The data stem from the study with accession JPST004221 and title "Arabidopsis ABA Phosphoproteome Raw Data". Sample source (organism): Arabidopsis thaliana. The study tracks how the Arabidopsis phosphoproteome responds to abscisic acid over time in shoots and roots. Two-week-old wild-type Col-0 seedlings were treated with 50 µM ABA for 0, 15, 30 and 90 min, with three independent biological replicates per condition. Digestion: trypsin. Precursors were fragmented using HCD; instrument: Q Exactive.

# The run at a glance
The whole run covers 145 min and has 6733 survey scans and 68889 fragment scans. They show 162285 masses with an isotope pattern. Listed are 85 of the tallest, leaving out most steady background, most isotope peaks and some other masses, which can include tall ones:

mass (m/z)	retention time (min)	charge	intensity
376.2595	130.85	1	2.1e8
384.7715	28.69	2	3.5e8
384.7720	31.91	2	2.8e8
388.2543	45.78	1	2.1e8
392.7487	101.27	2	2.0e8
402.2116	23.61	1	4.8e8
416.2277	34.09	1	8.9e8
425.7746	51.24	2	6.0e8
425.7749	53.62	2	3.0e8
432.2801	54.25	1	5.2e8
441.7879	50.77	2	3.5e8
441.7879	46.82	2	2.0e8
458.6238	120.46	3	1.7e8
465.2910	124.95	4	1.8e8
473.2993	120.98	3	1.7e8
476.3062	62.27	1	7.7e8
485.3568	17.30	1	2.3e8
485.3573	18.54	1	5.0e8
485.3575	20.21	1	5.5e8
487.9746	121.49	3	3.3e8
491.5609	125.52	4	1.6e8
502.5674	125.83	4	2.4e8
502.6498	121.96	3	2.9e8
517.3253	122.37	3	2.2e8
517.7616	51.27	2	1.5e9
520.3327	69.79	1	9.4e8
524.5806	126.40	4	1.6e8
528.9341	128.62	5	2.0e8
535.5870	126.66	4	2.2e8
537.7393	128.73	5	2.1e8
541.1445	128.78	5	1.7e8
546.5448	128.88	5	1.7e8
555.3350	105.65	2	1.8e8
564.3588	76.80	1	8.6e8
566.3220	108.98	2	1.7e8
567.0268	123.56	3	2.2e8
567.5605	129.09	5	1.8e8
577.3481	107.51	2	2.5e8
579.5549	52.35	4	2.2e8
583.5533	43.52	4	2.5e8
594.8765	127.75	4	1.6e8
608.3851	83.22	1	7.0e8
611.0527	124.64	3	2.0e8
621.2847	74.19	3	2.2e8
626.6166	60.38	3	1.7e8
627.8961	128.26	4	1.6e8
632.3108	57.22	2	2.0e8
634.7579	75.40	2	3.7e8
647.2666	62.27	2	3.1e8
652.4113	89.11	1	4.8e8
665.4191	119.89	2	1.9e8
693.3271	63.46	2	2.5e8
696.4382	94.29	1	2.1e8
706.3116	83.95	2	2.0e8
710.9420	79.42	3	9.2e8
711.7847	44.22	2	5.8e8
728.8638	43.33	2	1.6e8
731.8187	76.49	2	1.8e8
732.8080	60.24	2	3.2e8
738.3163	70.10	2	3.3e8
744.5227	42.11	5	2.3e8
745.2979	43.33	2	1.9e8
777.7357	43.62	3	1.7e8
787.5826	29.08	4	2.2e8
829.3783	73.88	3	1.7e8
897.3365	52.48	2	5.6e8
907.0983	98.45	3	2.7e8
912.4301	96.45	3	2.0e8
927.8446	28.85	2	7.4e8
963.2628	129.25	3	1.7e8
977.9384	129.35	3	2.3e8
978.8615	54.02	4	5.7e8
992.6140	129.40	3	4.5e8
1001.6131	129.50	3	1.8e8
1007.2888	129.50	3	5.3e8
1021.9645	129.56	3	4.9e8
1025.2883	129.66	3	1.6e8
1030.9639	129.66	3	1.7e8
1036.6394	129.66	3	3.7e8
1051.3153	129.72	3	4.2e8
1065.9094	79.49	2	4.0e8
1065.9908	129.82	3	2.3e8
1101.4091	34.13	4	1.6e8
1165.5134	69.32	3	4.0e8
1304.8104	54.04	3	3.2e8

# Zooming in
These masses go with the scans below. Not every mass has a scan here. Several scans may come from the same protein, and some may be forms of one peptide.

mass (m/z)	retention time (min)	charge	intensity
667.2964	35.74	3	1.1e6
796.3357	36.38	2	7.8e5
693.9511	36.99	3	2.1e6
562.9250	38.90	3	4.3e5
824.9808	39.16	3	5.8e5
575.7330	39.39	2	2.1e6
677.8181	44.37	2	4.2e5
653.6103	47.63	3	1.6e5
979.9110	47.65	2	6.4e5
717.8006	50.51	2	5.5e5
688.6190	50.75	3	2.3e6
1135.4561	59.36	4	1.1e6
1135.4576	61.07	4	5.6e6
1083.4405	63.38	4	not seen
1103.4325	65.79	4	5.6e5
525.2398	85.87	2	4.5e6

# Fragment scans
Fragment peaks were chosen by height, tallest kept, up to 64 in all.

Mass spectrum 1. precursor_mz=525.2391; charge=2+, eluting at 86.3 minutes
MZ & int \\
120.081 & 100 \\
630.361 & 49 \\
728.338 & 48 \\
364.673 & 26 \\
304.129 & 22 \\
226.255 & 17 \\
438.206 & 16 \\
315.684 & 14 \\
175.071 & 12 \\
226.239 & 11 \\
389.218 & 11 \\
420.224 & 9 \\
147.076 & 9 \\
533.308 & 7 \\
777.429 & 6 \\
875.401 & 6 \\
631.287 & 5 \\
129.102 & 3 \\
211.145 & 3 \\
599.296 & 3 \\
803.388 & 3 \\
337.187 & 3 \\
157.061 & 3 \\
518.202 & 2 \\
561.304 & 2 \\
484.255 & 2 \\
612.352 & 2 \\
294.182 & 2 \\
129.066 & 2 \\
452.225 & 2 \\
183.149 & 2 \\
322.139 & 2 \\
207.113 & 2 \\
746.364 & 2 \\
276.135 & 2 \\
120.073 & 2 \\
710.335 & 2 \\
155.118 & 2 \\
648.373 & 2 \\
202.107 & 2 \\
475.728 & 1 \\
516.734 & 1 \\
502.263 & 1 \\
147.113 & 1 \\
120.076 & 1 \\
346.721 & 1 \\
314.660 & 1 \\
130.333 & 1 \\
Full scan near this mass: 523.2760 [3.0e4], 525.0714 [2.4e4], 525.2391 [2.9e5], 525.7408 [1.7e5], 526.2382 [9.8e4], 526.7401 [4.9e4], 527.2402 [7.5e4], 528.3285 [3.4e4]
Identified fragments: 147.113 is y1; 294.182 is y2; 518.202 is y4; 631.287 is y5; 728.338 is y6; 364.673 is y6(2+); 875.401 is y7; 438.206 is y7(2+); 175.071 is b2; 322.139 is b3; 129.102 is y1-18; 420.224 is y4-98; 533.308 is y5-98; 630.361 is y6-98; 315.684 is y6-98(2+); 777.429 is y7-98; 389.218 is y7-98(2+); 157.061 is b2-18; 304.129 is b3-18; 147.076 is a2; 183.149 is internal-PL-28; 211.145 is internal-PL; 120.081 is imm. F
Shortlist:
1. SSFPLGS(+79.97)FK [confident]

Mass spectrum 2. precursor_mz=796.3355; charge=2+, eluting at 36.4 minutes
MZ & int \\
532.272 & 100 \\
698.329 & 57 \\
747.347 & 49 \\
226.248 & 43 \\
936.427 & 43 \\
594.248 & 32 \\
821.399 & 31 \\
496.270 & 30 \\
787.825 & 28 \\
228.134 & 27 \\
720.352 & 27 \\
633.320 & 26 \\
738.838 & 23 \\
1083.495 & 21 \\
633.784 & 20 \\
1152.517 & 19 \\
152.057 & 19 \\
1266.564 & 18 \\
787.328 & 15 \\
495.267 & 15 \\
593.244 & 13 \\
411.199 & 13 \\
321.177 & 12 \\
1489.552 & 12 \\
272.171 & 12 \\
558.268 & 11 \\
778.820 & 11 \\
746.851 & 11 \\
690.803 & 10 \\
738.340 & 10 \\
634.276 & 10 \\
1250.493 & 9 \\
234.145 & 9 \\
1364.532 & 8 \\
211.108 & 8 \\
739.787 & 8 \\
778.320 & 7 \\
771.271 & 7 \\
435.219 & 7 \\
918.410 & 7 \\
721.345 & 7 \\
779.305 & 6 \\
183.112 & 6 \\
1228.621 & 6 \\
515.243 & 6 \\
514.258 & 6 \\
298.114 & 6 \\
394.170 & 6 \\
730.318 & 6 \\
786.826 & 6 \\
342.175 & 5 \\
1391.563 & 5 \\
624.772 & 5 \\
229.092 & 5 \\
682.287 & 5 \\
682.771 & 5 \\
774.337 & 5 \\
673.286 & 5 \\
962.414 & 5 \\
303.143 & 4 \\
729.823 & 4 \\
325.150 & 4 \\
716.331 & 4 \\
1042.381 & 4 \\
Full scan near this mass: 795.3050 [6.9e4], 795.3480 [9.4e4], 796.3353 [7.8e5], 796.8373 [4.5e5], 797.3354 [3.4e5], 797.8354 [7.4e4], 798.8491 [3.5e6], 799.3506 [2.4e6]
Identified fragments: 234.145 is y2; 321.177 is y3; 435.219 is y4; 532.272 is y5; 633.320 is y6; 720.352 is y7; 821.399 is y8; 411.199 is y8(2+); 936.427 is y9; 1083.495 is y10; 1250.493 is y11; 1364.532 is y12; 682.771 is y12(2+); 739.787 is y13(2+); 228.134 is b2; 342.175 is b3; 771.271 is b6; 514.258 is y5-18; 515.243 is y5-17; 918.410 is y9-18; 1152.517 is y11-98; 1266.564 is y12-98; 633.784 is y12-98(2+); 690.803 is y13-98(2+); 211.108 is b2-17; 325.150 is b3-17; 558.268 is b5-98; 774.337 is b7-98; 962.414 is b9-98; 1042.381 is b9-18; 747.347 is precursor-98(2+); 787.328 is precursor-18(2+); 787.825 is precursor-17(2+); 229.092 is internal-NN
Shortlist:
1. LNNS(+79.97)FDTSTPNSSK [confident]

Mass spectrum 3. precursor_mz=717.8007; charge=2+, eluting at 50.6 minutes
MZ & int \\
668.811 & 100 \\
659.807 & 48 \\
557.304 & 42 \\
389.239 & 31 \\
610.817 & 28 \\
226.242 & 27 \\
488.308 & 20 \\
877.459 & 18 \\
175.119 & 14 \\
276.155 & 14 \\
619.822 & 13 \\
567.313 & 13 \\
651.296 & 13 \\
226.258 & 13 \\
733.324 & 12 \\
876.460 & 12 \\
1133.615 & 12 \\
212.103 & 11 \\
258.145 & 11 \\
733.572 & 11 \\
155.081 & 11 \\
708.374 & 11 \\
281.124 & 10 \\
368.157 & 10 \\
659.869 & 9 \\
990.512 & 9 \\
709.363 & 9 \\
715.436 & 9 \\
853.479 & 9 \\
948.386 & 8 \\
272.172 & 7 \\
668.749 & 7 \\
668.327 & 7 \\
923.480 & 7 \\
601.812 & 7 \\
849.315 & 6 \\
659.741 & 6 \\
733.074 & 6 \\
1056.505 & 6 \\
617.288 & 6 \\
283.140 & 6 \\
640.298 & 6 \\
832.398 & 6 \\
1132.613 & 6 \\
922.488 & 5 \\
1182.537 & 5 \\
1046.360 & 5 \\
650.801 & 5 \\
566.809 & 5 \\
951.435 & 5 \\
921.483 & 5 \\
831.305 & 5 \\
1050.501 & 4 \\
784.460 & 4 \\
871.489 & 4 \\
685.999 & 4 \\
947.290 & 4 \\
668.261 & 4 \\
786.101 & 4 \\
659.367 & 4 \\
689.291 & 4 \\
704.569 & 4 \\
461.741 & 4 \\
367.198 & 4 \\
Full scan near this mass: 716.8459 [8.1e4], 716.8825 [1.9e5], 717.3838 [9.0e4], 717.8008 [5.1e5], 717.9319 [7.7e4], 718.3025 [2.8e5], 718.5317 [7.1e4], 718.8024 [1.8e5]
Identified fragments: 276.155 is y2; 389.239 is y3; 488.308 is y4; 715.436 is y7; 1056.505 is y10; 689.291 is y13(2+); 155.081 is b2; 212.103 is b3; 947.290 is b10; 1046.360 is b11; 258.145 is y2-18; 784.460 is y8-98; 871.489 is y9-98; 1182.537 is y12-98; 640.298 is y13-98(2+); 281.124 is b4-98; 368.157 is b5-98; 849.315 is b10-98; 948.386 is b11-98; 668.811 is precursor-98(2+)
Shortlist:
1. GPGS(+79.97)SSS(+79.97)GAVVLEK [tentative]
2. GPGS(+79.97)SS(+79.97)SGAVVLEK [doubtful]
3. GPGSS(+79.97)SS(+79.97)GAVVLEK [doubtful]
These differ only in where the modification sits.

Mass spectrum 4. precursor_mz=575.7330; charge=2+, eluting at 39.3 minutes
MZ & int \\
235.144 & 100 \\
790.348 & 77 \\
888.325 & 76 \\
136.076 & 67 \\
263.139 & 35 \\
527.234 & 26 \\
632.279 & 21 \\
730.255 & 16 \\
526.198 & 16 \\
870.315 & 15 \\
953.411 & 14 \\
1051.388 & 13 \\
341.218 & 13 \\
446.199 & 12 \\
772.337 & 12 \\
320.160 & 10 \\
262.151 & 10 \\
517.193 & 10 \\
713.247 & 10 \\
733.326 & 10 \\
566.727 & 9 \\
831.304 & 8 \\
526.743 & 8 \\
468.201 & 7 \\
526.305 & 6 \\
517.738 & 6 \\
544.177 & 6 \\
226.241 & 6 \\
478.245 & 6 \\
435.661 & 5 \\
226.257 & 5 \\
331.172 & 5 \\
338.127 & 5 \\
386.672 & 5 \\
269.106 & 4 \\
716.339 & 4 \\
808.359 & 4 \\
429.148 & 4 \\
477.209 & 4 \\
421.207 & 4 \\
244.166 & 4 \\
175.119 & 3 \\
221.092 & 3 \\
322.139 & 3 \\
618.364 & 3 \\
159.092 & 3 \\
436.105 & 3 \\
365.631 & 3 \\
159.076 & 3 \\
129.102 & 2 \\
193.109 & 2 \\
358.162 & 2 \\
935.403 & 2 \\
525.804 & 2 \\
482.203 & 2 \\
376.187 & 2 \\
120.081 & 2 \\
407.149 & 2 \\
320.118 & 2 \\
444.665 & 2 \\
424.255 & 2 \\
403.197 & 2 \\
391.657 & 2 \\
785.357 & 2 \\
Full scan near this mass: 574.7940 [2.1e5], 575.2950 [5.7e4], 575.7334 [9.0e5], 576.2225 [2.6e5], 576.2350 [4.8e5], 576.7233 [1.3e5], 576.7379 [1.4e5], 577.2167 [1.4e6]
Identified fragments: 175.119 is y1; 262.151 is y2; 429.148 is y3; 544.177 is y4; 730.255 is y5; 365.631 is y5(2+); 831.304 is y6; 888.325 is y7; 444.665 is y7(2+); 1051.388 is y8; 526.198 is y8(2+); 263.139 is b2; 320.160 is b3; 421.207 is b4; 331.172 is y3-98; 446.199 is y4-98; 632.279 is y5-98; 733.326 is y6-98; 407.149 is y6-18(2+); 790.348 is y7-98; 870.315 is y7-18; 435.661 is y7-18(2+); 953.411 is y8-98; 477.209 is y8-98(2+); 517.193 is y8-18(2+); 403.197 is b4-18; 235.144 is a2; 526.743 is precursor-98(2+); 566.727 is precursor-18(2+); 159.076 is internal-GT; 221.092 is internal-YG; 322.139 is internal-YGT; 136.076 is imm. Y; 159.092 is imm. W
Shortlist:
1. VYGTWDS(+79.97)SR [fairly confident]

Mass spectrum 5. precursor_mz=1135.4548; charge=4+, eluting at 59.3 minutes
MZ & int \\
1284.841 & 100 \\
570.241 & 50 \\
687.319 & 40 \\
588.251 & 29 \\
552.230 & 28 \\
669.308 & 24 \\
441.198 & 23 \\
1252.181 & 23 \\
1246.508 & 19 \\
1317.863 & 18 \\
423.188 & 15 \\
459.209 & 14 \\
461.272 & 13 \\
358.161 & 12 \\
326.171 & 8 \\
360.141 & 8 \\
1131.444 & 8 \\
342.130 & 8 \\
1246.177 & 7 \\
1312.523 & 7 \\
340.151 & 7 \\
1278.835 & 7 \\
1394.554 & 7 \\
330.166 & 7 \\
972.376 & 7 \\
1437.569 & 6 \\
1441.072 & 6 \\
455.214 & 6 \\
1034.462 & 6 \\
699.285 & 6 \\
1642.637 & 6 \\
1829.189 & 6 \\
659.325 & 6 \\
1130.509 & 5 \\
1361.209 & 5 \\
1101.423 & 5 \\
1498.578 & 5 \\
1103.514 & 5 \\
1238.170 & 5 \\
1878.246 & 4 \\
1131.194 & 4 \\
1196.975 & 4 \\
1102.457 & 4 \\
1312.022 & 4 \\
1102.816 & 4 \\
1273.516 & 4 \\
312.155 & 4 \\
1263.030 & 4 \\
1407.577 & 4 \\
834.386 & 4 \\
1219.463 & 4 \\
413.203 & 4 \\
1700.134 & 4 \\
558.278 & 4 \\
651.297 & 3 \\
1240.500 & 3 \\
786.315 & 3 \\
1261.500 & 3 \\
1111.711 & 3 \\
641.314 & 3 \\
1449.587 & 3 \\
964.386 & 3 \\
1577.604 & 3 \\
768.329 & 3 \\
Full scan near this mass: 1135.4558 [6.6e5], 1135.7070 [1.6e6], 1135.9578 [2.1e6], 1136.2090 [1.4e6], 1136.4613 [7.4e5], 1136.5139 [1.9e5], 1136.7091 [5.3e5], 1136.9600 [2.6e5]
Identified fragments: 461.272 is y4; 834.386 is y7; 1034.462 is y9; 1407.577 is y12; 1196.975 is y20(2+); 1261.500 is y21(2+); 1312.022 is y22(2+); 1441.072 is y24(2+); 1498.578 is y25(2+); 1577.604 is y27(2+); 1219.463 is y31(3+); 1284.841 is y33(3+); 1317.863 is y34(3+); 1394.554 is y36(3+); 1437.569 is y37(3+); 358.161 is b3; 459.209 is b4; 588.251 is b5; 687.319 is b6; 1263.030 is y22-98(2+); 1449.587 is y25-98(2+); 340.151 is b3-18; 441.198 is b4-18; 570.241 is b5-18; 669.308 is b6-18; 330.166 is a3; 659.325 is a6; 1131.194 is precursor-17(4+); 326.171 is internal-EVP; 342.130 is internal-ETE-18; 360.141 is internal-ETE; 455.214 is internal-PVEE; 699.285 is internal-PVEEDE; 1131.444 is precursor-17(4+) 13C; 1312.523 is y22(2+) 13C
Shortlist:
1. EVETEVPVEEDESADEETETTS(+79.97)TEEEKEEDAEEEDGEKK [tentative]
2. EVETEVPVEEDESADEETETTST(+79.97)EEEKEEDAEEEDGEKK [doubtful]
3. EVETEVPVEEDESADEETETT(+79.97)STEEEKEEDAEEEDGEKK [doubtful]
4. EVETEVPVEEDESADEETET(+79.97)TSTEEEKEEDAEEEDGEKK [doubtful]
These differ only in where the modification sits.

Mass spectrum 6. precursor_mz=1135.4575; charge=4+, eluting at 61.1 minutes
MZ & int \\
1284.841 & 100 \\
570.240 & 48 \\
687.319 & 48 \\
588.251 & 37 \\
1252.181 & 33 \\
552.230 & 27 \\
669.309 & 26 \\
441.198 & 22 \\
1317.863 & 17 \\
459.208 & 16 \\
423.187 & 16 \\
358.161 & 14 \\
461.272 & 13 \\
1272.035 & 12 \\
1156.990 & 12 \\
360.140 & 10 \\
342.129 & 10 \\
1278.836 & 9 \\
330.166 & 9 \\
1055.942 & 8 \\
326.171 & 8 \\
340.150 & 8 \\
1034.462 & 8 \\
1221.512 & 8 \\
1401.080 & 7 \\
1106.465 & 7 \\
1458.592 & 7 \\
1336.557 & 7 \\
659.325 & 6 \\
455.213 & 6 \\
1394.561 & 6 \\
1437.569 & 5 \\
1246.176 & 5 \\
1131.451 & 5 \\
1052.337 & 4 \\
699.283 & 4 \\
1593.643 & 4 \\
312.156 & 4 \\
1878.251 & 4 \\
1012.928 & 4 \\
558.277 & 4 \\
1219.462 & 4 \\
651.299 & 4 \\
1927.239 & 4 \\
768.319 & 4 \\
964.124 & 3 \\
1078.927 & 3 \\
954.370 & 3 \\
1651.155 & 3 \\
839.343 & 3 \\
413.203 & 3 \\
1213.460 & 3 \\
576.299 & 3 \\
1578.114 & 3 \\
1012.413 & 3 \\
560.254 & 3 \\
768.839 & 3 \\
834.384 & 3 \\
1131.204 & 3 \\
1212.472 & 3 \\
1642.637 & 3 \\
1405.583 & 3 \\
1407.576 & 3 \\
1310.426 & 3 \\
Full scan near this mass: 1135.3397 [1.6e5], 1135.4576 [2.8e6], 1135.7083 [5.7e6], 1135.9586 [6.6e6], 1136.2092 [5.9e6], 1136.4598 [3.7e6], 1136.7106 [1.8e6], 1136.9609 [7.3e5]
Identified fragments: 461.272 is y4; 576.299 is y5; 834.384 is y7; 1034.462 is y9; 1407.576 is y12; 1055.942 is y18(2+); 1106.465 is y19(2+); 1156.990 is y20(2+); 1221.512 is y21(2+); 1272.035 is y22(2+); 1336.557 is y23(2+); 1401.080 is y24(2+); 1458.592 is y25(2+); 1219.462 is y31(3+); 1284.841 is y33(3+); 1317.863 is y34(3+); 1394.561 is y36(3+); 1437.569 is y37(3+); 358.161 is b3; 459.208 is b4; 588.251 is b5; 687.319 is b6; 340.150 is b3-18; 441.198 is b4-18; 570.240 is b5-18; 669.309 is b6-18; 330.166 is a3; 560.254 is a5; 659.325 is a6; 1131.204 is precursor-17(4+); 326.171 is internal-EVP; 342.129 is internal-ETE-18; 360.140 is internal-ETE; 455.213 is internal-PVEE; 699.283 is internal-PVEEDE; 1131.451 is precursor-17(4+) 13C
Shortlist:
1. EVETEVPVEEDES(+79.97)ADEETETTSTEEEKEEDAEEEDGEKK [confident]

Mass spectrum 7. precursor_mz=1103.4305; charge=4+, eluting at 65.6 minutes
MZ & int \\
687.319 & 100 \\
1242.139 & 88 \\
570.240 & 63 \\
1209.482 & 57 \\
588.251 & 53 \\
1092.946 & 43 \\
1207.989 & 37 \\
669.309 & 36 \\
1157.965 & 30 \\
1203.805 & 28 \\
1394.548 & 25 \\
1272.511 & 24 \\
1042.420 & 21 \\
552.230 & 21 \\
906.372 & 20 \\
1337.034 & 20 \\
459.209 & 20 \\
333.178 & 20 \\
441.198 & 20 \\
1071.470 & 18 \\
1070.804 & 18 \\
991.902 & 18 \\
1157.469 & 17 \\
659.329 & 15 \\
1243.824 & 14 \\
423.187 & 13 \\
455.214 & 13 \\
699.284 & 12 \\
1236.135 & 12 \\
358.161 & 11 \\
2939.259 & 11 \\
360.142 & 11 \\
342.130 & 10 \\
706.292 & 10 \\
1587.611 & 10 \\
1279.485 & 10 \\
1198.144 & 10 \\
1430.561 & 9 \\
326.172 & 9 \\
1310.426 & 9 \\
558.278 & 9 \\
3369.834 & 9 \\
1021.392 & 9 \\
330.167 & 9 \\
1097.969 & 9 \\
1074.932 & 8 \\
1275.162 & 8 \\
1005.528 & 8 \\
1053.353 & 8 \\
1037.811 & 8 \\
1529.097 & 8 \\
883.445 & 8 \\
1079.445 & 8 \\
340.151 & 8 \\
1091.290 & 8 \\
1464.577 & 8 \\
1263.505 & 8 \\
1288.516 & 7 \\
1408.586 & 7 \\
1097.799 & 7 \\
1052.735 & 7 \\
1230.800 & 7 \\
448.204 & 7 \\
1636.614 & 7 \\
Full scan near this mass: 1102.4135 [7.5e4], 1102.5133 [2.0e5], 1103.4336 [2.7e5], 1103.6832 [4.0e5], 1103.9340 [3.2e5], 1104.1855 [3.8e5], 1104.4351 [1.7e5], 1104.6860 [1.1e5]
Relative to scan 6, the neutral mass is about 128.11 Da lighter. Recurring here: scan 6's b3, b4, b5 and b6. Moved by the same mass, divided by the ion's charge: that scan's y7 to 706.292 (y6 here), y9 to 906.372 (y8 here), y12 to 1279.485 (y11 here), y18(2+) to 991.902 (y17(2+) here), y19(2+) to 1042.420 (y18(2+) here).
Identified fragments: 333.178 is y3; 448.204 is y4; 706.292 is y6; 906.372 is y8; 1021.392 is y9; 1279.485 is y11; 991.902 is y17(2+); 1042.420 is y18(2+); 1092.946 is y19(2+); 1157.469 is y20(2+); 1207.989 is y21(2+); 1272.511 is y22(2+); 1337.034 is y23(2+); 1394.548 is y24(2+); 1242.139 is y32(3+); 1275.162 is y33(3+); 358.161 is b3; 459.209 is b4; 588.251 is b5; 687.319 is b6; 883.445 is b8; 1263.505 is y22-18(2+); 1464.577 is y26-98(2+); 1529.097 is y27-98(2+); 340.151 is b3-18; 441.198 is b4-18; 570.240 is b5-18; 669.309 is b6-18; 330.167 is a3; 659.329 is a6; 326.172 is internal-EVP; 342.130 is internal-ETE-18; 360.142 is internal-ETE; 455.214 is internal-PVEE; 699.284 is internal-PVEEDE; 1157.965 is y20(2+) 13C
Shortlist:
1. EVETEVPVEEDES(+79.97)ADEETETTSTEEEKEEDAEEEDGEK [confident]

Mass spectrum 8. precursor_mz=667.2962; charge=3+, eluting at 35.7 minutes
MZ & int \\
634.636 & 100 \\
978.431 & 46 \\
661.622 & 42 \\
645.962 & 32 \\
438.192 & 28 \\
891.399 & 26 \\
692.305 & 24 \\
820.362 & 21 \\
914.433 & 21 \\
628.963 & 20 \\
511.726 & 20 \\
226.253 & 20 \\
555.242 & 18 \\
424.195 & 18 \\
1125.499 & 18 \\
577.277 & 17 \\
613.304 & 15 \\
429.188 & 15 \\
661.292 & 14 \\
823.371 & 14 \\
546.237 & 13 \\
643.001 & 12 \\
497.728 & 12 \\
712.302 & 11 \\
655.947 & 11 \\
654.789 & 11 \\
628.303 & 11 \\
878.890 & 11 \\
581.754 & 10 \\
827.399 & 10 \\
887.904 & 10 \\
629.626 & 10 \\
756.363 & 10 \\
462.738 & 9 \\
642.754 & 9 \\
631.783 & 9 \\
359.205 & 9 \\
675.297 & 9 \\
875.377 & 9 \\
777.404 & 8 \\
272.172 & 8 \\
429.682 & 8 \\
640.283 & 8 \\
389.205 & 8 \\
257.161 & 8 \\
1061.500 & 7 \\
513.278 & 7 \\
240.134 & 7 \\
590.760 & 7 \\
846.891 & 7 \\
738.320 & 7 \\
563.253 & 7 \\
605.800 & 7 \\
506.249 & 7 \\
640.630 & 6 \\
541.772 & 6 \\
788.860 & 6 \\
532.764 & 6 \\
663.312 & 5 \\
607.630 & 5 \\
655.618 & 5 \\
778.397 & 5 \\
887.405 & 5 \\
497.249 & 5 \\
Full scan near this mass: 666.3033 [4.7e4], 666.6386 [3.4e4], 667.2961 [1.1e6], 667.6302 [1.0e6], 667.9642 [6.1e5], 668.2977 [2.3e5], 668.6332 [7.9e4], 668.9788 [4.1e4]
Identified fragments: 272.172 is y2; 359.205 is y3; 577.277 is y5; 692.305 is y6; 820.362 is y7; 891.399 is y8; 978.431 is y9; 1125.499 is y10; 563.253 is y10(2+); 631.783 is y11(2+); 675.297 is y12(2+); 788.860 is y14(2+); 257.161 is b2; 738.320 is b6; 875.377 is b7; 438.192 is b7(2+); 511.726 is b8(2+); 555.242 is b9(2+); 590.760 is b10(2+); 654.789 is b11(2+); 712.302 is b12(2+); 513.278 is y5-64; 628.303 is y6-64; 756.363 is y7-64; 827.399 is y8-64; 914.433 is y9-64; 1061.500 is y10-64; 823.371 is y15-98(2+); 887.405 is y16-98(2+); 240.134 is b2-17; 777.404 is b7-98; 389.205 is b7-98(2+); 429.188 is b7-18(2+); 429.682 is b7-17(2+); 462.738 is b8-98(2+); 546.237 is b9-18(2+); 541.772 is b10-98(2+); 581.754 is b10-18(2+); 605.800 is b11-98(2+); 663.312 is b12-98(2+); 634.636 is precursor-98(3+); 645.962 is precursor-64(3+); 661.292 is precursor-18(3+); 661.622 is precursor-17(3+); 887.904 is y16-98(2+) 13C
Shortlist:
1. KQS(+79.97)NLSHFSAQDAM(+15.99)SPR [confident]

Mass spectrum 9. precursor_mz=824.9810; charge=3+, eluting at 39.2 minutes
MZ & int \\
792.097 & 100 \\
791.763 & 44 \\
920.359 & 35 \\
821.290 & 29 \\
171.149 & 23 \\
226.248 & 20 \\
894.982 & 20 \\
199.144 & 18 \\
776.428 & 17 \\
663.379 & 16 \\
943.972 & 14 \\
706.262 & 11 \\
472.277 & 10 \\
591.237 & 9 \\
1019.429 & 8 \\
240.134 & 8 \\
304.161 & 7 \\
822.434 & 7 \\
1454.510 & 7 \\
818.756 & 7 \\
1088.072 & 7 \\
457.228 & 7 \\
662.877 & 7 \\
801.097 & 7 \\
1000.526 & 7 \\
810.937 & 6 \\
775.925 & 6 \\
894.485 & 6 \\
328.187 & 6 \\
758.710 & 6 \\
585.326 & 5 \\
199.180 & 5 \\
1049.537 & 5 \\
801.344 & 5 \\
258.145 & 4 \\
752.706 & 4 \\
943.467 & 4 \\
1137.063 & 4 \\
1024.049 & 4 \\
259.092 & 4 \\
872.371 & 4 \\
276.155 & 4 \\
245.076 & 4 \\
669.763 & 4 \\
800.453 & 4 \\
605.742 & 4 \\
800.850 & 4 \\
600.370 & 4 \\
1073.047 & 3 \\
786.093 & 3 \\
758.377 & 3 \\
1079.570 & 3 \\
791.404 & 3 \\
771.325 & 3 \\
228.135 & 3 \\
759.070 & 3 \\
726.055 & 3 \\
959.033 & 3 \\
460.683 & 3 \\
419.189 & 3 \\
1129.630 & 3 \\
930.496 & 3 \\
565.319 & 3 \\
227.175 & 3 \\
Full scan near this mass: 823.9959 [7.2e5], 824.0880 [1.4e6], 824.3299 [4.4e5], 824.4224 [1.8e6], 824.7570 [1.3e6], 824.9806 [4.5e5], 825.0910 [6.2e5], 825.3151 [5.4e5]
Identified fragments: 304.161 is y2; 419.189 is y3; 591.237 is y5; 706.262 is y6; 821.290 is y7; 920.359 is y8; 460.683 is y8(2+); 1019.429 is y9; 228.135 is b2; 771.325 is b9; 872.371 is b10; 1454.510 is b15; 328.187 is internal-EVV
Shortlist:
1. LNGGGGEGETS(+79.97)GNDEVVDDGDDER [leaning]
2. LNGGGGEGET(+79.97)SGNDEVVDDGDDER [doubtful]
These differ only in where the modification sits.

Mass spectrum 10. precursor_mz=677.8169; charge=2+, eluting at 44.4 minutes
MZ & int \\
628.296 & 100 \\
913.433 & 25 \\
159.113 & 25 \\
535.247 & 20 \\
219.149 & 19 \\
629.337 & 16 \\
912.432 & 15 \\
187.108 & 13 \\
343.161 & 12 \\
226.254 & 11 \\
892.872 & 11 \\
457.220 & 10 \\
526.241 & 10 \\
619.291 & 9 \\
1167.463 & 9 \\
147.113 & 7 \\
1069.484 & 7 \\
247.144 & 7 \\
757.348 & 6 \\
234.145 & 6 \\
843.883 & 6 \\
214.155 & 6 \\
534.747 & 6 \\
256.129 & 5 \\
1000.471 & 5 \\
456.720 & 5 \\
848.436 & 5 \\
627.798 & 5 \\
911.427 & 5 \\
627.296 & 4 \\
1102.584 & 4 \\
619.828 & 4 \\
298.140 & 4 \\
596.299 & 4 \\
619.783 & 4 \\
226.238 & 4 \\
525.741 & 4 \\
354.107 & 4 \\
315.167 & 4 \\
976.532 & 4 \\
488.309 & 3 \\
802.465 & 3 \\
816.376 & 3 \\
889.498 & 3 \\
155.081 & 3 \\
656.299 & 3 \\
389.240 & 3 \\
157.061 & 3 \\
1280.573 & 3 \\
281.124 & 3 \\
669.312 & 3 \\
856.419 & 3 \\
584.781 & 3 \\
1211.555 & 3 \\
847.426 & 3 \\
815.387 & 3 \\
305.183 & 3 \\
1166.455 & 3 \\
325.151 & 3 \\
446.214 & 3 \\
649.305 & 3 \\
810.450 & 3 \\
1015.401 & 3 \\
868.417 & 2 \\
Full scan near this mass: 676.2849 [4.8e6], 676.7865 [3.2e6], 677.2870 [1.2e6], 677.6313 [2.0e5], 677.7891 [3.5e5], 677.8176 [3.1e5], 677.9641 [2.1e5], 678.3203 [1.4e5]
Identified fragments: 147.113 is y1; 389.240 is y3; 488.309 is y4; 802.465 is y8; 889.498 is y9; 976.532 is y10; 649.305 is y13(2+); 155.081 is b2; 1280.573 is y13-17; 281.124 is b4-98; 868.417 is b11-98
Shortlist:
1. GPGS(+79.97)SSSGAVVLEK [fairly confident]

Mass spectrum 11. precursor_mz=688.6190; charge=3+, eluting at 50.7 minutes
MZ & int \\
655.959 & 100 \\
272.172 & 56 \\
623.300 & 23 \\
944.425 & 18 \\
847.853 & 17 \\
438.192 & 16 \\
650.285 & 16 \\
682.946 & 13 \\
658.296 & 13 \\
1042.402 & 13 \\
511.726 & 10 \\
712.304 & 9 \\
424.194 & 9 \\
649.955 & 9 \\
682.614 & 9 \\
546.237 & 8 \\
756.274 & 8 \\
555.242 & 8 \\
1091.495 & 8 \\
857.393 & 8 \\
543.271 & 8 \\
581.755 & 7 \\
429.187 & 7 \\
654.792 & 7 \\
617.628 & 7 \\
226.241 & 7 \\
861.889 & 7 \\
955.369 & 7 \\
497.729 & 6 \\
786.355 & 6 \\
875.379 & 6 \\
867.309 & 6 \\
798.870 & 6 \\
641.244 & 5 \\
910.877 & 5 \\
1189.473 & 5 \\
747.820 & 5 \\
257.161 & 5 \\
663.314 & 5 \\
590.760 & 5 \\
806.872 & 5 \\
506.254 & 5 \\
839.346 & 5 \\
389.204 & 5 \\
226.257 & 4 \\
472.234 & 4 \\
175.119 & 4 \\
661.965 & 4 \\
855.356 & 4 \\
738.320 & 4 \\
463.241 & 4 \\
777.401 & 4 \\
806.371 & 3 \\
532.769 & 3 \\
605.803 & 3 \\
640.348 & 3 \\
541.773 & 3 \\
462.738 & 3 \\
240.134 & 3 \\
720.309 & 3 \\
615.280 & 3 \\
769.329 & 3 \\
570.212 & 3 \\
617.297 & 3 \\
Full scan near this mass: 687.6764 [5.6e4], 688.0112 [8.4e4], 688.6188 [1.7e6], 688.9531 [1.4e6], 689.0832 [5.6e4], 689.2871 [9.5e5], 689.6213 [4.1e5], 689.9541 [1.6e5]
Relative to scan 8, this peptide measures about 63.97 Da heavier. The peaks in common include scan 8's b7, b7(2+), b8(2+), b9(2+), b10(2+), b11(2+), b12(2+) and y2. Shifted by that mass: that scan's y5 to 641.244, y6 to 756.274, y8 to 955.369, y9 to 1042.402, y10 to 1189.473.
Identified fragments: 175.119 is y1; 272.172 is y2; 570.212 is y4; 641.244 is y5; 756.274 is y6; 955.369 is y8; 1042.402 is y9; 1189.473 is y10; 257.161 is b2; 738.320 is b6; 875.379 is b7; 438.192 is b7(2+); 511.726 is b8(2+); 555.242 is b9(2+); 590.760 is b10(2+); 654.792 is b11(2+); 712.304 is b12(2+); 747.820 is b13(2+); 472.234 is y4-98; 543.271 is y5-98; 658.296 is y6-98; 786.355 is y7-98; 867.309 is y7-17; 857.393 is y8-98; 944.425 is y9-98; 1091.495 is y10-98; 855.356 is y15-98(2+); 240.134 is b2-17; 720.309 is b6-18; 777.401 is b7-98; 389.204 is b7-98(2+); 429.187 is b7-18(2+); 462.738 is b8-98(2+); 506.254 is b9-98(2+); 546.237 is b9-18(2+); 541.773 is b10-98(2+); 581.755 is b10-18(2+); 605.803 is b11-98(2+); 663.314 is b12-98(2+); 847.853 is b15-98(2+); 655.959 is precursor-98(3+); 682.614 is precursor-18(3+); 682.946 is precursor-17(3+)
Shortlist:
1. KQS(+79.97)NLSHFSAQDAMS(+79.97)PR [leaning]
2. KQSNLS(+79.97)HFSAQDAMS(+79.97)PR [doubtful]
These differ only in where the modification sits.

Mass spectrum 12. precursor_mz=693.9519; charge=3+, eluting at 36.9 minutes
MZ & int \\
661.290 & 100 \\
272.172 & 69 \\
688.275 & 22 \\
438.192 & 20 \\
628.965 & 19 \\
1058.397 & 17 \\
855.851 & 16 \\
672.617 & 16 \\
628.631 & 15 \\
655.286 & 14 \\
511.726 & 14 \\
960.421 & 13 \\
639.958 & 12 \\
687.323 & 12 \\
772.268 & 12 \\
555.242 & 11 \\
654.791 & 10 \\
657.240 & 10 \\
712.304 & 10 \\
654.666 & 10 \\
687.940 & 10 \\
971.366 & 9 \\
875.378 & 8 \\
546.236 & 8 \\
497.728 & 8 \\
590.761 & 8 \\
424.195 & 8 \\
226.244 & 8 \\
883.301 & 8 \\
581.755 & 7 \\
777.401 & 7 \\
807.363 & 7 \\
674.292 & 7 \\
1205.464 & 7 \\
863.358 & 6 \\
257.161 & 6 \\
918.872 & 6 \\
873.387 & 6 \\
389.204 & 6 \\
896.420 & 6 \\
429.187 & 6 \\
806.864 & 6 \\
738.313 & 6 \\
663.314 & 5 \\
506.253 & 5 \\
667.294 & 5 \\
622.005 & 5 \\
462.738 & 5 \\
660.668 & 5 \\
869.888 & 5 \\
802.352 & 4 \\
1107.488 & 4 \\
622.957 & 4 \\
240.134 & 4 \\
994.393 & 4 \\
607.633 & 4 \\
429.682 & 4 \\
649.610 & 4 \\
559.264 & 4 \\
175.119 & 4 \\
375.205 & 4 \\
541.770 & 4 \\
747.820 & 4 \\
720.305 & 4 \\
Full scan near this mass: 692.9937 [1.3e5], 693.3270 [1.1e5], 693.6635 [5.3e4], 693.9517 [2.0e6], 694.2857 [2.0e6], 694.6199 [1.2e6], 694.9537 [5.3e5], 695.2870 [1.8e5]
Against scan 8, this peptide measures about 79.97 Da heavier. Recurring here: scan 8's b7, b7(2+), b8(2+), b9(2+), b10(2+), b11(2+), b12(2+) and y2. Shifted by that mass: that scan's y5 to 657.240, y6 to 772.268, y8 to 971.366, y9 to 1058.397, y10 to 1205.464.
Identified fragments: 175.119 is y1; 272.172 is y2; 657.240 is y5; 772.268 is y6; 971.366 is y8; 1058.397 is y9; 1205.464 is y10; 257.161 is b2; 738.313 is b6; 875.378 is b7; 438.192 is b7(2+); 511.726 is b8(2+); 555.242 is b9(2+); 590.761 is b10(2+); 654.791 is b11(2+); 712.304 is b12(2+); 747.820 is b13(2+); 559.264 is y5-98; 674.292 is y6-98; 802.352 is y7-98; 883.301 is y7-17; 873.387 is y8-98; 960.421 is y9-98; 994.393 is y9-64; 1107.488 is y10-98; 863.358 is y15-98(2+); 240.134 is b2-17; 720.305 is b6-18; 777.401 is b7-98; 389.204 is b7-98(2+); 429.187 is b7-18(2+); 429.682 is b7-17(2+); 462.738 is b8-98(2+); 506.253 is b9-98(2+); 546.236 is b9-18(2+); 541.770 is b10-98(2+); 581.755 is b10-18(2+); 663.314 is b12-98(2+); 855.851 is b15-98(2+); 661.290 is precursor-98(3+); 672.617 is precursor-64(3+); 687.940 is precursor-18(3+); 688.275 is precursor-17(3+); 655.286 is b11(2+) 13C
Shortlist:
1. KQS(+79.97)NLSHFSAQDAM(+15.99)S(+79.97)PR [leaning]
2. KQSNLS(+79.97)HFSAQDAM(+15.99)S(+79.97)PR [doubtful]
These differ only in where the modification sits.

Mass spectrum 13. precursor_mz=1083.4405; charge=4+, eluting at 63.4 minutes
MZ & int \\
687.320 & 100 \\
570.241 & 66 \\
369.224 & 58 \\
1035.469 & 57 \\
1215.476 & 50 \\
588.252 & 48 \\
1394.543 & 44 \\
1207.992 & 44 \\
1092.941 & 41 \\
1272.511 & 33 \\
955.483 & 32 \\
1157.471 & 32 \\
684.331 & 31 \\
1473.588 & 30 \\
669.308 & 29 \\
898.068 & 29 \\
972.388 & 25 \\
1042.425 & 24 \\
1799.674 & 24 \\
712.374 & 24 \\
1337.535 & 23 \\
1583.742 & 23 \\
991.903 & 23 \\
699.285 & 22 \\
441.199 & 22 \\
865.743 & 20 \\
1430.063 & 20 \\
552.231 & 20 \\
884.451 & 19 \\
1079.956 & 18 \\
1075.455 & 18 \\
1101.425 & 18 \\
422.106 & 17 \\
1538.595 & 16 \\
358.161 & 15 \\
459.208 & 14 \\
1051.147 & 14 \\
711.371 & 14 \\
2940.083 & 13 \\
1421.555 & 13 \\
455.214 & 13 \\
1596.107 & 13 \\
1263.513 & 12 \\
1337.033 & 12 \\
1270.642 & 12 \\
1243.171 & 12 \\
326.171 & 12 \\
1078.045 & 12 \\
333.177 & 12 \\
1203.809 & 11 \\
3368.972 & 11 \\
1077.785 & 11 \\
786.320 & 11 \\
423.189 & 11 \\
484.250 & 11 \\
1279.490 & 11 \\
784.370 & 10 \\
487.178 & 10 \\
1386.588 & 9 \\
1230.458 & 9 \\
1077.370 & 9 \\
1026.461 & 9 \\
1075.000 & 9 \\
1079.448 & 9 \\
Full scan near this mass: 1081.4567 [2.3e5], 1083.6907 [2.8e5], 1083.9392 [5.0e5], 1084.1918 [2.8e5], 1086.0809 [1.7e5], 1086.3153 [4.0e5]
Compared with scan 7, the neutral mass is about 79.96 Da lighter. The peaks in common include scan 7's y17(2+), y18(2+), y19(2+), y20(2+), y21(2+), y22(2+), y23(2+) and y24(2+). Moved by the same mass, divided by the ion's charge: scan 7's y32(3+) to 1215.476.
Identified fragments: 333.177 is y3; 1279.490 is y11; 991.903 is y17(2+); 1042.425 is y18(2+); 1092.941 is y19(2+); 1157.471 is y20(2+); 1207.992 is y21(2+); 1272.511 is y22(2+); 1337.033 is y23(2+); 1394.543 is y24(2+); 1430.063 is y25(2+); 1473.588 is y26(2+); 1215.476 is y32(3+); 358.161 is b3; 459.208 is b4; 588.252 is b5; 687.320 is b6; 784.370 is b7; 1263.513 is y22-18(2+); 1421.555 is y25-17(2+); 441.199 is b4-18; 570.241 is b5-18; 669.308 is b6-18; 326.171 is internal-EVP; 455.214 is internal-PVEE; 699.285 is internal-PVEEDE; 1337.535 is y23(2+) 13C
Shortlist:
1. EVETEVPVEEDESADEETETTSTEEEKEEDAEEEDGEK [fairly confident]

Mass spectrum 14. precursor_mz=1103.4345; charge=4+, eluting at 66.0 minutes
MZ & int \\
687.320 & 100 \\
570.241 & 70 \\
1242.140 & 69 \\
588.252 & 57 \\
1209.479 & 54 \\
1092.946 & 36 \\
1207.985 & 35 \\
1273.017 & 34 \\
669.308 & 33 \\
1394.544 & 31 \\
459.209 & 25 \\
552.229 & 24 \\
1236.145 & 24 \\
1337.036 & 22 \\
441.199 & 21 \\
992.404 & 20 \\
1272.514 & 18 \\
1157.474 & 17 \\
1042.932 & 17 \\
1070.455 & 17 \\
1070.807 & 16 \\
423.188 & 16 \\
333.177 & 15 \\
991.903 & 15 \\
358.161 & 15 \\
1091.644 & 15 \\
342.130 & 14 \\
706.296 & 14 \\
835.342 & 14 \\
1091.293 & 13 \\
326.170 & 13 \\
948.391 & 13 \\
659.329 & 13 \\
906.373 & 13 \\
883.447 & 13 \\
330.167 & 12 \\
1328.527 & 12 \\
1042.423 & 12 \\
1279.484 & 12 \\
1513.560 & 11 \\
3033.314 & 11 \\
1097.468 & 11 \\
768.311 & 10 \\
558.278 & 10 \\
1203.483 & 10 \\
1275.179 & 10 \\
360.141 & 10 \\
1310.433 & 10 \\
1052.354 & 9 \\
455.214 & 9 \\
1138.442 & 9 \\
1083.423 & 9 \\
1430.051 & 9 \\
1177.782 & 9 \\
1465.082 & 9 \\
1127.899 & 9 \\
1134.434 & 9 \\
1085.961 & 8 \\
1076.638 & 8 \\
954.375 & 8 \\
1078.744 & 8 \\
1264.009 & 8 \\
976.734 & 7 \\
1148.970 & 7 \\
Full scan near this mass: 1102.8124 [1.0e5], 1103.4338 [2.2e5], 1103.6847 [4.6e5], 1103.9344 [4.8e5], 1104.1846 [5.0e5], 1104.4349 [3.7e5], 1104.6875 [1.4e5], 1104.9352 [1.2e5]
The same precursor as scan 7 and at about the same time. The peaks in common include that scan's y19(2+), y20(2+), y21(2+), y22(2+), y23(2+), y24(2+), y32(3+) and y33(3+).
Identified fragments: 333.177 is y3; 706.296 is y6; 835.342 is y7; 906.373 is y8; 1279.484 is y11; 948.391 is y16(2+); 991.903 is y17(2+); 1042.423 is y18(2+); 1092.946 is y19(2+); 1157.474 is y20(2+); 1207.985 is y21(2+); 1272.514 is y22(2+); 1337.036 is y23(2+); 1394.544 is y24(2+); 1430.051 is y25(2+); 1513.560 is y26(2+); 1242.140 is y32(3+); 1275.179 is y33(3+); 358.161 is b3; 459.209 is b4; 588.252 is b5; 687.320 is b6; 883.447 is b8; 1148.970 is y20-17(2+); 1264.009 is y22-17(2+); 1328.527 is y23-17(2+); 441.199 is b4-18; 570.241 is b5-18; 669.308 is b6-18; 330.167 is a3; 659.329 is a6; 326.170 is internal-EVP; 342.130 is internal-ETE-18; 360.141 is internal-ETE; 455.214 is internal-PVEE; 992.404 is y17(2+) 13C; 1042.932 is y18(2+) 13C; 1273.017 is y22(2+) 13C
Shortlist:
1. EVETEVPVEEDES(+79.97)ADEETETTSTEEEKEEDAEEEDGEK [confident]

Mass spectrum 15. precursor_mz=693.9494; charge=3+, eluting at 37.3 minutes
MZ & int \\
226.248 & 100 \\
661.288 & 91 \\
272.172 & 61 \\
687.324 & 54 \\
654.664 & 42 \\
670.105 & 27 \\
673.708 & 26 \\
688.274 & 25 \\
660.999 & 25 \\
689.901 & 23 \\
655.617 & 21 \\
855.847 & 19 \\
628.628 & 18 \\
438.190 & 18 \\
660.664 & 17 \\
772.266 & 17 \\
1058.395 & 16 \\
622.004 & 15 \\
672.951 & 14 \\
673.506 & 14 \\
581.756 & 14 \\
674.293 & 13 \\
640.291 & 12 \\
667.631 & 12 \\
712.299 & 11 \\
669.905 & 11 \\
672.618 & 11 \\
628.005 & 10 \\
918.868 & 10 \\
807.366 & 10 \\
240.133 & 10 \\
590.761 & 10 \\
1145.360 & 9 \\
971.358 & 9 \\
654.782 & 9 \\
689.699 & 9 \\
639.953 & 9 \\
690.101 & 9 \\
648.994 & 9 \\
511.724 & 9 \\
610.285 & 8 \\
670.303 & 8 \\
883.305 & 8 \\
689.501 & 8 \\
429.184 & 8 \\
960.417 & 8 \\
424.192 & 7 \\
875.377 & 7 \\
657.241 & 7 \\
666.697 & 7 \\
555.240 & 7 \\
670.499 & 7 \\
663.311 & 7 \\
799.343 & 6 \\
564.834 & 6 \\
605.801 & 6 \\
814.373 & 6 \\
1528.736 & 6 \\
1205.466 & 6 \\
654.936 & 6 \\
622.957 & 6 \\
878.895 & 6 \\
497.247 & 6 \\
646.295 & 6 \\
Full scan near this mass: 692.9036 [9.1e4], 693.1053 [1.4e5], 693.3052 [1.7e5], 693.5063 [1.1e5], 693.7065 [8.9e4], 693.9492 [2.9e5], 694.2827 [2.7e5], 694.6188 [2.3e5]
Identified fragments: 272.172 is y2; 657.241 is y5; 772.266 is y6; 971.358 is y8; 1058.395 is y9; 1205.466 is y10; 875.377 is b7; 438.190 is b7(2+); 511.724 is b8(2+); 555.240 is b9(2+); 590.761 is b10(2+); 654.782 is b11(2+); 712.299 is b12(2+); 674.293 is y6-98; 883.305 is y7-17; 960.417 is y9-98; 240.133 is b2-17; 429.184 is b7-18(2+); 581.756 is b10-18(2+); 605.801 is b11-98(2+); 663.311 is b12-98(2+); 855.847 is b15-98(2+); 661.288 is precursor-98(3+); 672.618 is precursor-64(3+); 688.274 is precursor-17(3+); 672.951 is precursor-64(3+) 13C
Shortlist:
1. KQS(+79.97)NLSHFSAQDAM(+15.99)S(+79.97)PR [tentative]
2. KQSNLS(+79.97)HFSAQDAM(+15.99)S(+79.97)PR [tentative]
These differ only in where the modification sits.

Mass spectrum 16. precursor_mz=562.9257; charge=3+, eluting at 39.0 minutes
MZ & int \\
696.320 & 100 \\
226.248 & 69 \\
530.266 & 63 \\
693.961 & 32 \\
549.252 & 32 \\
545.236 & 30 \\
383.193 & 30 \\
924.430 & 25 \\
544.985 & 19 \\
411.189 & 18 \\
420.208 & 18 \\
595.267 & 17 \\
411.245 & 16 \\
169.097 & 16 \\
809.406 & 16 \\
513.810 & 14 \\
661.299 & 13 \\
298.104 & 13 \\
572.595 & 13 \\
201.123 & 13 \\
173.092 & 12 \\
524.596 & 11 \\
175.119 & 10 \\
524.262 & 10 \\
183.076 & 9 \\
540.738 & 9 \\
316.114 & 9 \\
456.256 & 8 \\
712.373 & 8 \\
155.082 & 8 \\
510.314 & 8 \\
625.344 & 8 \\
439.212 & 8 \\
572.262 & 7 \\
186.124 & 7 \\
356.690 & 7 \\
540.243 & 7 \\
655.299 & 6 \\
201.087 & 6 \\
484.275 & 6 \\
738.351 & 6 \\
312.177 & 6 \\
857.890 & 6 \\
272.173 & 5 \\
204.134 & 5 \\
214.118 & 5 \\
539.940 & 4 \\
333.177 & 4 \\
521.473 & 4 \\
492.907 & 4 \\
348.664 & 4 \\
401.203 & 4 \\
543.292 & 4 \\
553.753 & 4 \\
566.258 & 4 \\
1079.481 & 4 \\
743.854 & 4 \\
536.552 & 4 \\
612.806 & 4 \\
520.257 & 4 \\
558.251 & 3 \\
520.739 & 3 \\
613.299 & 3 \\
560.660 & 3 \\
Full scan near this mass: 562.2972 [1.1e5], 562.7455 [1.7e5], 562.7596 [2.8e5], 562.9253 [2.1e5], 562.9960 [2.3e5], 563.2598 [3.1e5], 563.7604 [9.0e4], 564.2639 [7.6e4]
Identified fragments: 175.119 is y1; 312.177 is y2; 411.245 is y3; 510.314 is y4; 625.344 is y5; 712.373 is y6; 356.690 is y6(2+); 612.806 is y12-98(2+); 738.351 is y15-98(2+); 439.212 is b10-98(2+); 1079.481 is b12-98; 540.243 is b12-98(2+); 530.266 is precursor-98(3+); 401.203 is internal-SDVV
Shortlist:
1. IGGHGGLS(+79.97)TDSDVVHR [leaning]
2. IGGHGGLST(+79.97)DSDVVHR [doubtful]
These differ only in where the modification sits.

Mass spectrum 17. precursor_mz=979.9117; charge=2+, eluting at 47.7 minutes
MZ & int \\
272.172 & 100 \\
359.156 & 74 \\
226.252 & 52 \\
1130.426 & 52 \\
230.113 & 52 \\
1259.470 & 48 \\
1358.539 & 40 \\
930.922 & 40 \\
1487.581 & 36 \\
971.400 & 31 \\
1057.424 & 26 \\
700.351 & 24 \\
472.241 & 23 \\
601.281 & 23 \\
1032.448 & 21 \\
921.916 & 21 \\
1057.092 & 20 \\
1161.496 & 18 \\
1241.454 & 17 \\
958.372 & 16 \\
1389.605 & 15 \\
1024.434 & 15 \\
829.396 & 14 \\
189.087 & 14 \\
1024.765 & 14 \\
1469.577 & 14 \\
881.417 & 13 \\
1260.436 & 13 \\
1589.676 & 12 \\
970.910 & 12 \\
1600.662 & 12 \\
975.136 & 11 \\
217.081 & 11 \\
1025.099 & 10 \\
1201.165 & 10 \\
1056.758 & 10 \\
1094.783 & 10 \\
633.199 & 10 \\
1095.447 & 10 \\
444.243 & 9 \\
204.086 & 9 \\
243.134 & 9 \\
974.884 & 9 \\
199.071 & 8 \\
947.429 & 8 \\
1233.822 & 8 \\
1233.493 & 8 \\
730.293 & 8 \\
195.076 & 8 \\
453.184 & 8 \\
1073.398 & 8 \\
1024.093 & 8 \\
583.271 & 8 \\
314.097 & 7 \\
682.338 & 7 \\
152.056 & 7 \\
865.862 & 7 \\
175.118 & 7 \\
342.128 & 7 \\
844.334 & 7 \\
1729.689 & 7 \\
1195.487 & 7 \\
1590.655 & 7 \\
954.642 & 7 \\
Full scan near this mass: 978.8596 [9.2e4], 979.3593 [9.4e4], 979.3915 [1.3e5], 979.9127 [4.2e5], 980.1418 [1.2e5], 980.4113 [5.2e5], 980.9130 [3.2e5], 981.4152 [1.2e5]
Identified fragments: 175.118 is y1; 272.172 is y2; 453.184 is y3; 730.293 is y5; 844.334 is y6; 958.372 is y7; 1073.398 is y8; 1130.426 is y9; 1259.470 is y10; 1358.539 is y11; 1487.581 is y12; 1600.662 is y13; 1729.689 is y14; 230.113 is b2; 359.156 is b3; 472.241 is b4; 601.281 is b5; 700.351 is b6; 829.396 is b7; 1032.448 is y9-98; 1161.496 is y10-98; 1241.454 is y10-18; 1389.605 is y12-98; 1469.577 is y12-18; 342.128 is b3-17; 583.271 is b5-18; 682.338 is b6-18; 1589.676 is b14-98; 444.243 is a4; 930.922 is precursor-98(2+); 970.910 is precursor-18(2+); 971.400 is precursor-17(2+); 243.134 is internal-EI
Shortlist:
1. TQEIEVEGDNNYNT(+79.97)PR [confident]

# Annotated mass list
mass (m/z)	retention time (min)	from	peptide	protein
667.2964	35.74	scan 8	KQS(+79.97)NLSHFSAQDAM(+15.99)SPR	ALA5
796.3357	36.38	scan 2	LNNS(+79.97)FDTSTPNSSK	IQD13
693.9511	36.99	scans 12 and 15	KQS(+79.97)NLSHFSAQDAM(+15.99)S(+79.97)PR (site uncertain)	ALA5
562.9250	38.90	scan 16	IGGHGGLS(+79.97)TDSDVVHR (site uncertain)	HSP90-7
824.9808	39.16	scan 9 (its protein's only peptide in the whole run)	LNGGGGEGETS(+79.97)GNDEVVDDGDDER (site uncertain)	KIN17 (rests on one peptide)
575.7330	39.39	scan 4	VYGTWDS(+79.97)SR	ALA5
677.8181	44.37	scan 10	GPGS(+79.97)SSSGAVVLEK	IQD13
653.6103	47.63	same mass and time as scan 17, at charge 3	TQEIEVEGDNNYNT(+79.97)PR	ALA5
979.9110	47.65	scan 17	TQEIEVEGDNNYNT(+79.97)PR	ALA5
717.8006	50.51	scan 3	GPGS(+79.97)SSS(+79.97)GAVVLEK (site uncertain)	IQD13
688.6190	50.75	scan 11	KQS(+79.97)NLSHFSAQDAMS(+79.97)PR (site uncertain)	ALA5
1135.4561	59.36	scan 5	EVETEVPVEEDESADEETETTS(+79.97)TEEEKEEDAEEEDGEKK (site uncertain)	HSP90-7
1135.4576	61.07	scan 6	EVETEVPVEEDES(+79.97)ADEETETTSTEEEKEEDAEEEDGEKK	HSP90-7
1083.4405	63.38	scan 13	EVETEVPVEEDESADEETETTSTEEEKEEDAEEEDGEK	HSP90-7
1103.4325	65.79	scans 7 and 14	EVETEVPVEEDES(+79.97)ADEETETTSTEEEKEEDAEEEDGEK	HSP90-7
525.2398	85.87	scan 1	SSFPLGS(+79.97)FK	IQD13

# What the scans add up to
- Scans 1, 2, 3 and 10: 3 peptides of Protein IQ-DOMAIN 13 (IQD13, Q9M199). These scans cover residues 349-362, 449-457 and 473-486 of its 517 residues.
- Scans 4, 8, 11, 12, 15 and 17: 3 peptides of Probable phospholipid-transporting ATPase 5 (ALA5, Q9SGG3). These scans cover residues 482-506 and 1210-1226 of its 1228 residues.
- Scans 5, 6, 7, 13, 14 and 16: 3 peptides of Endoplasmin homolog (HSP90-7, Q9STX5). These scans cover residues 47-62 and 287-325 of its 823 residues.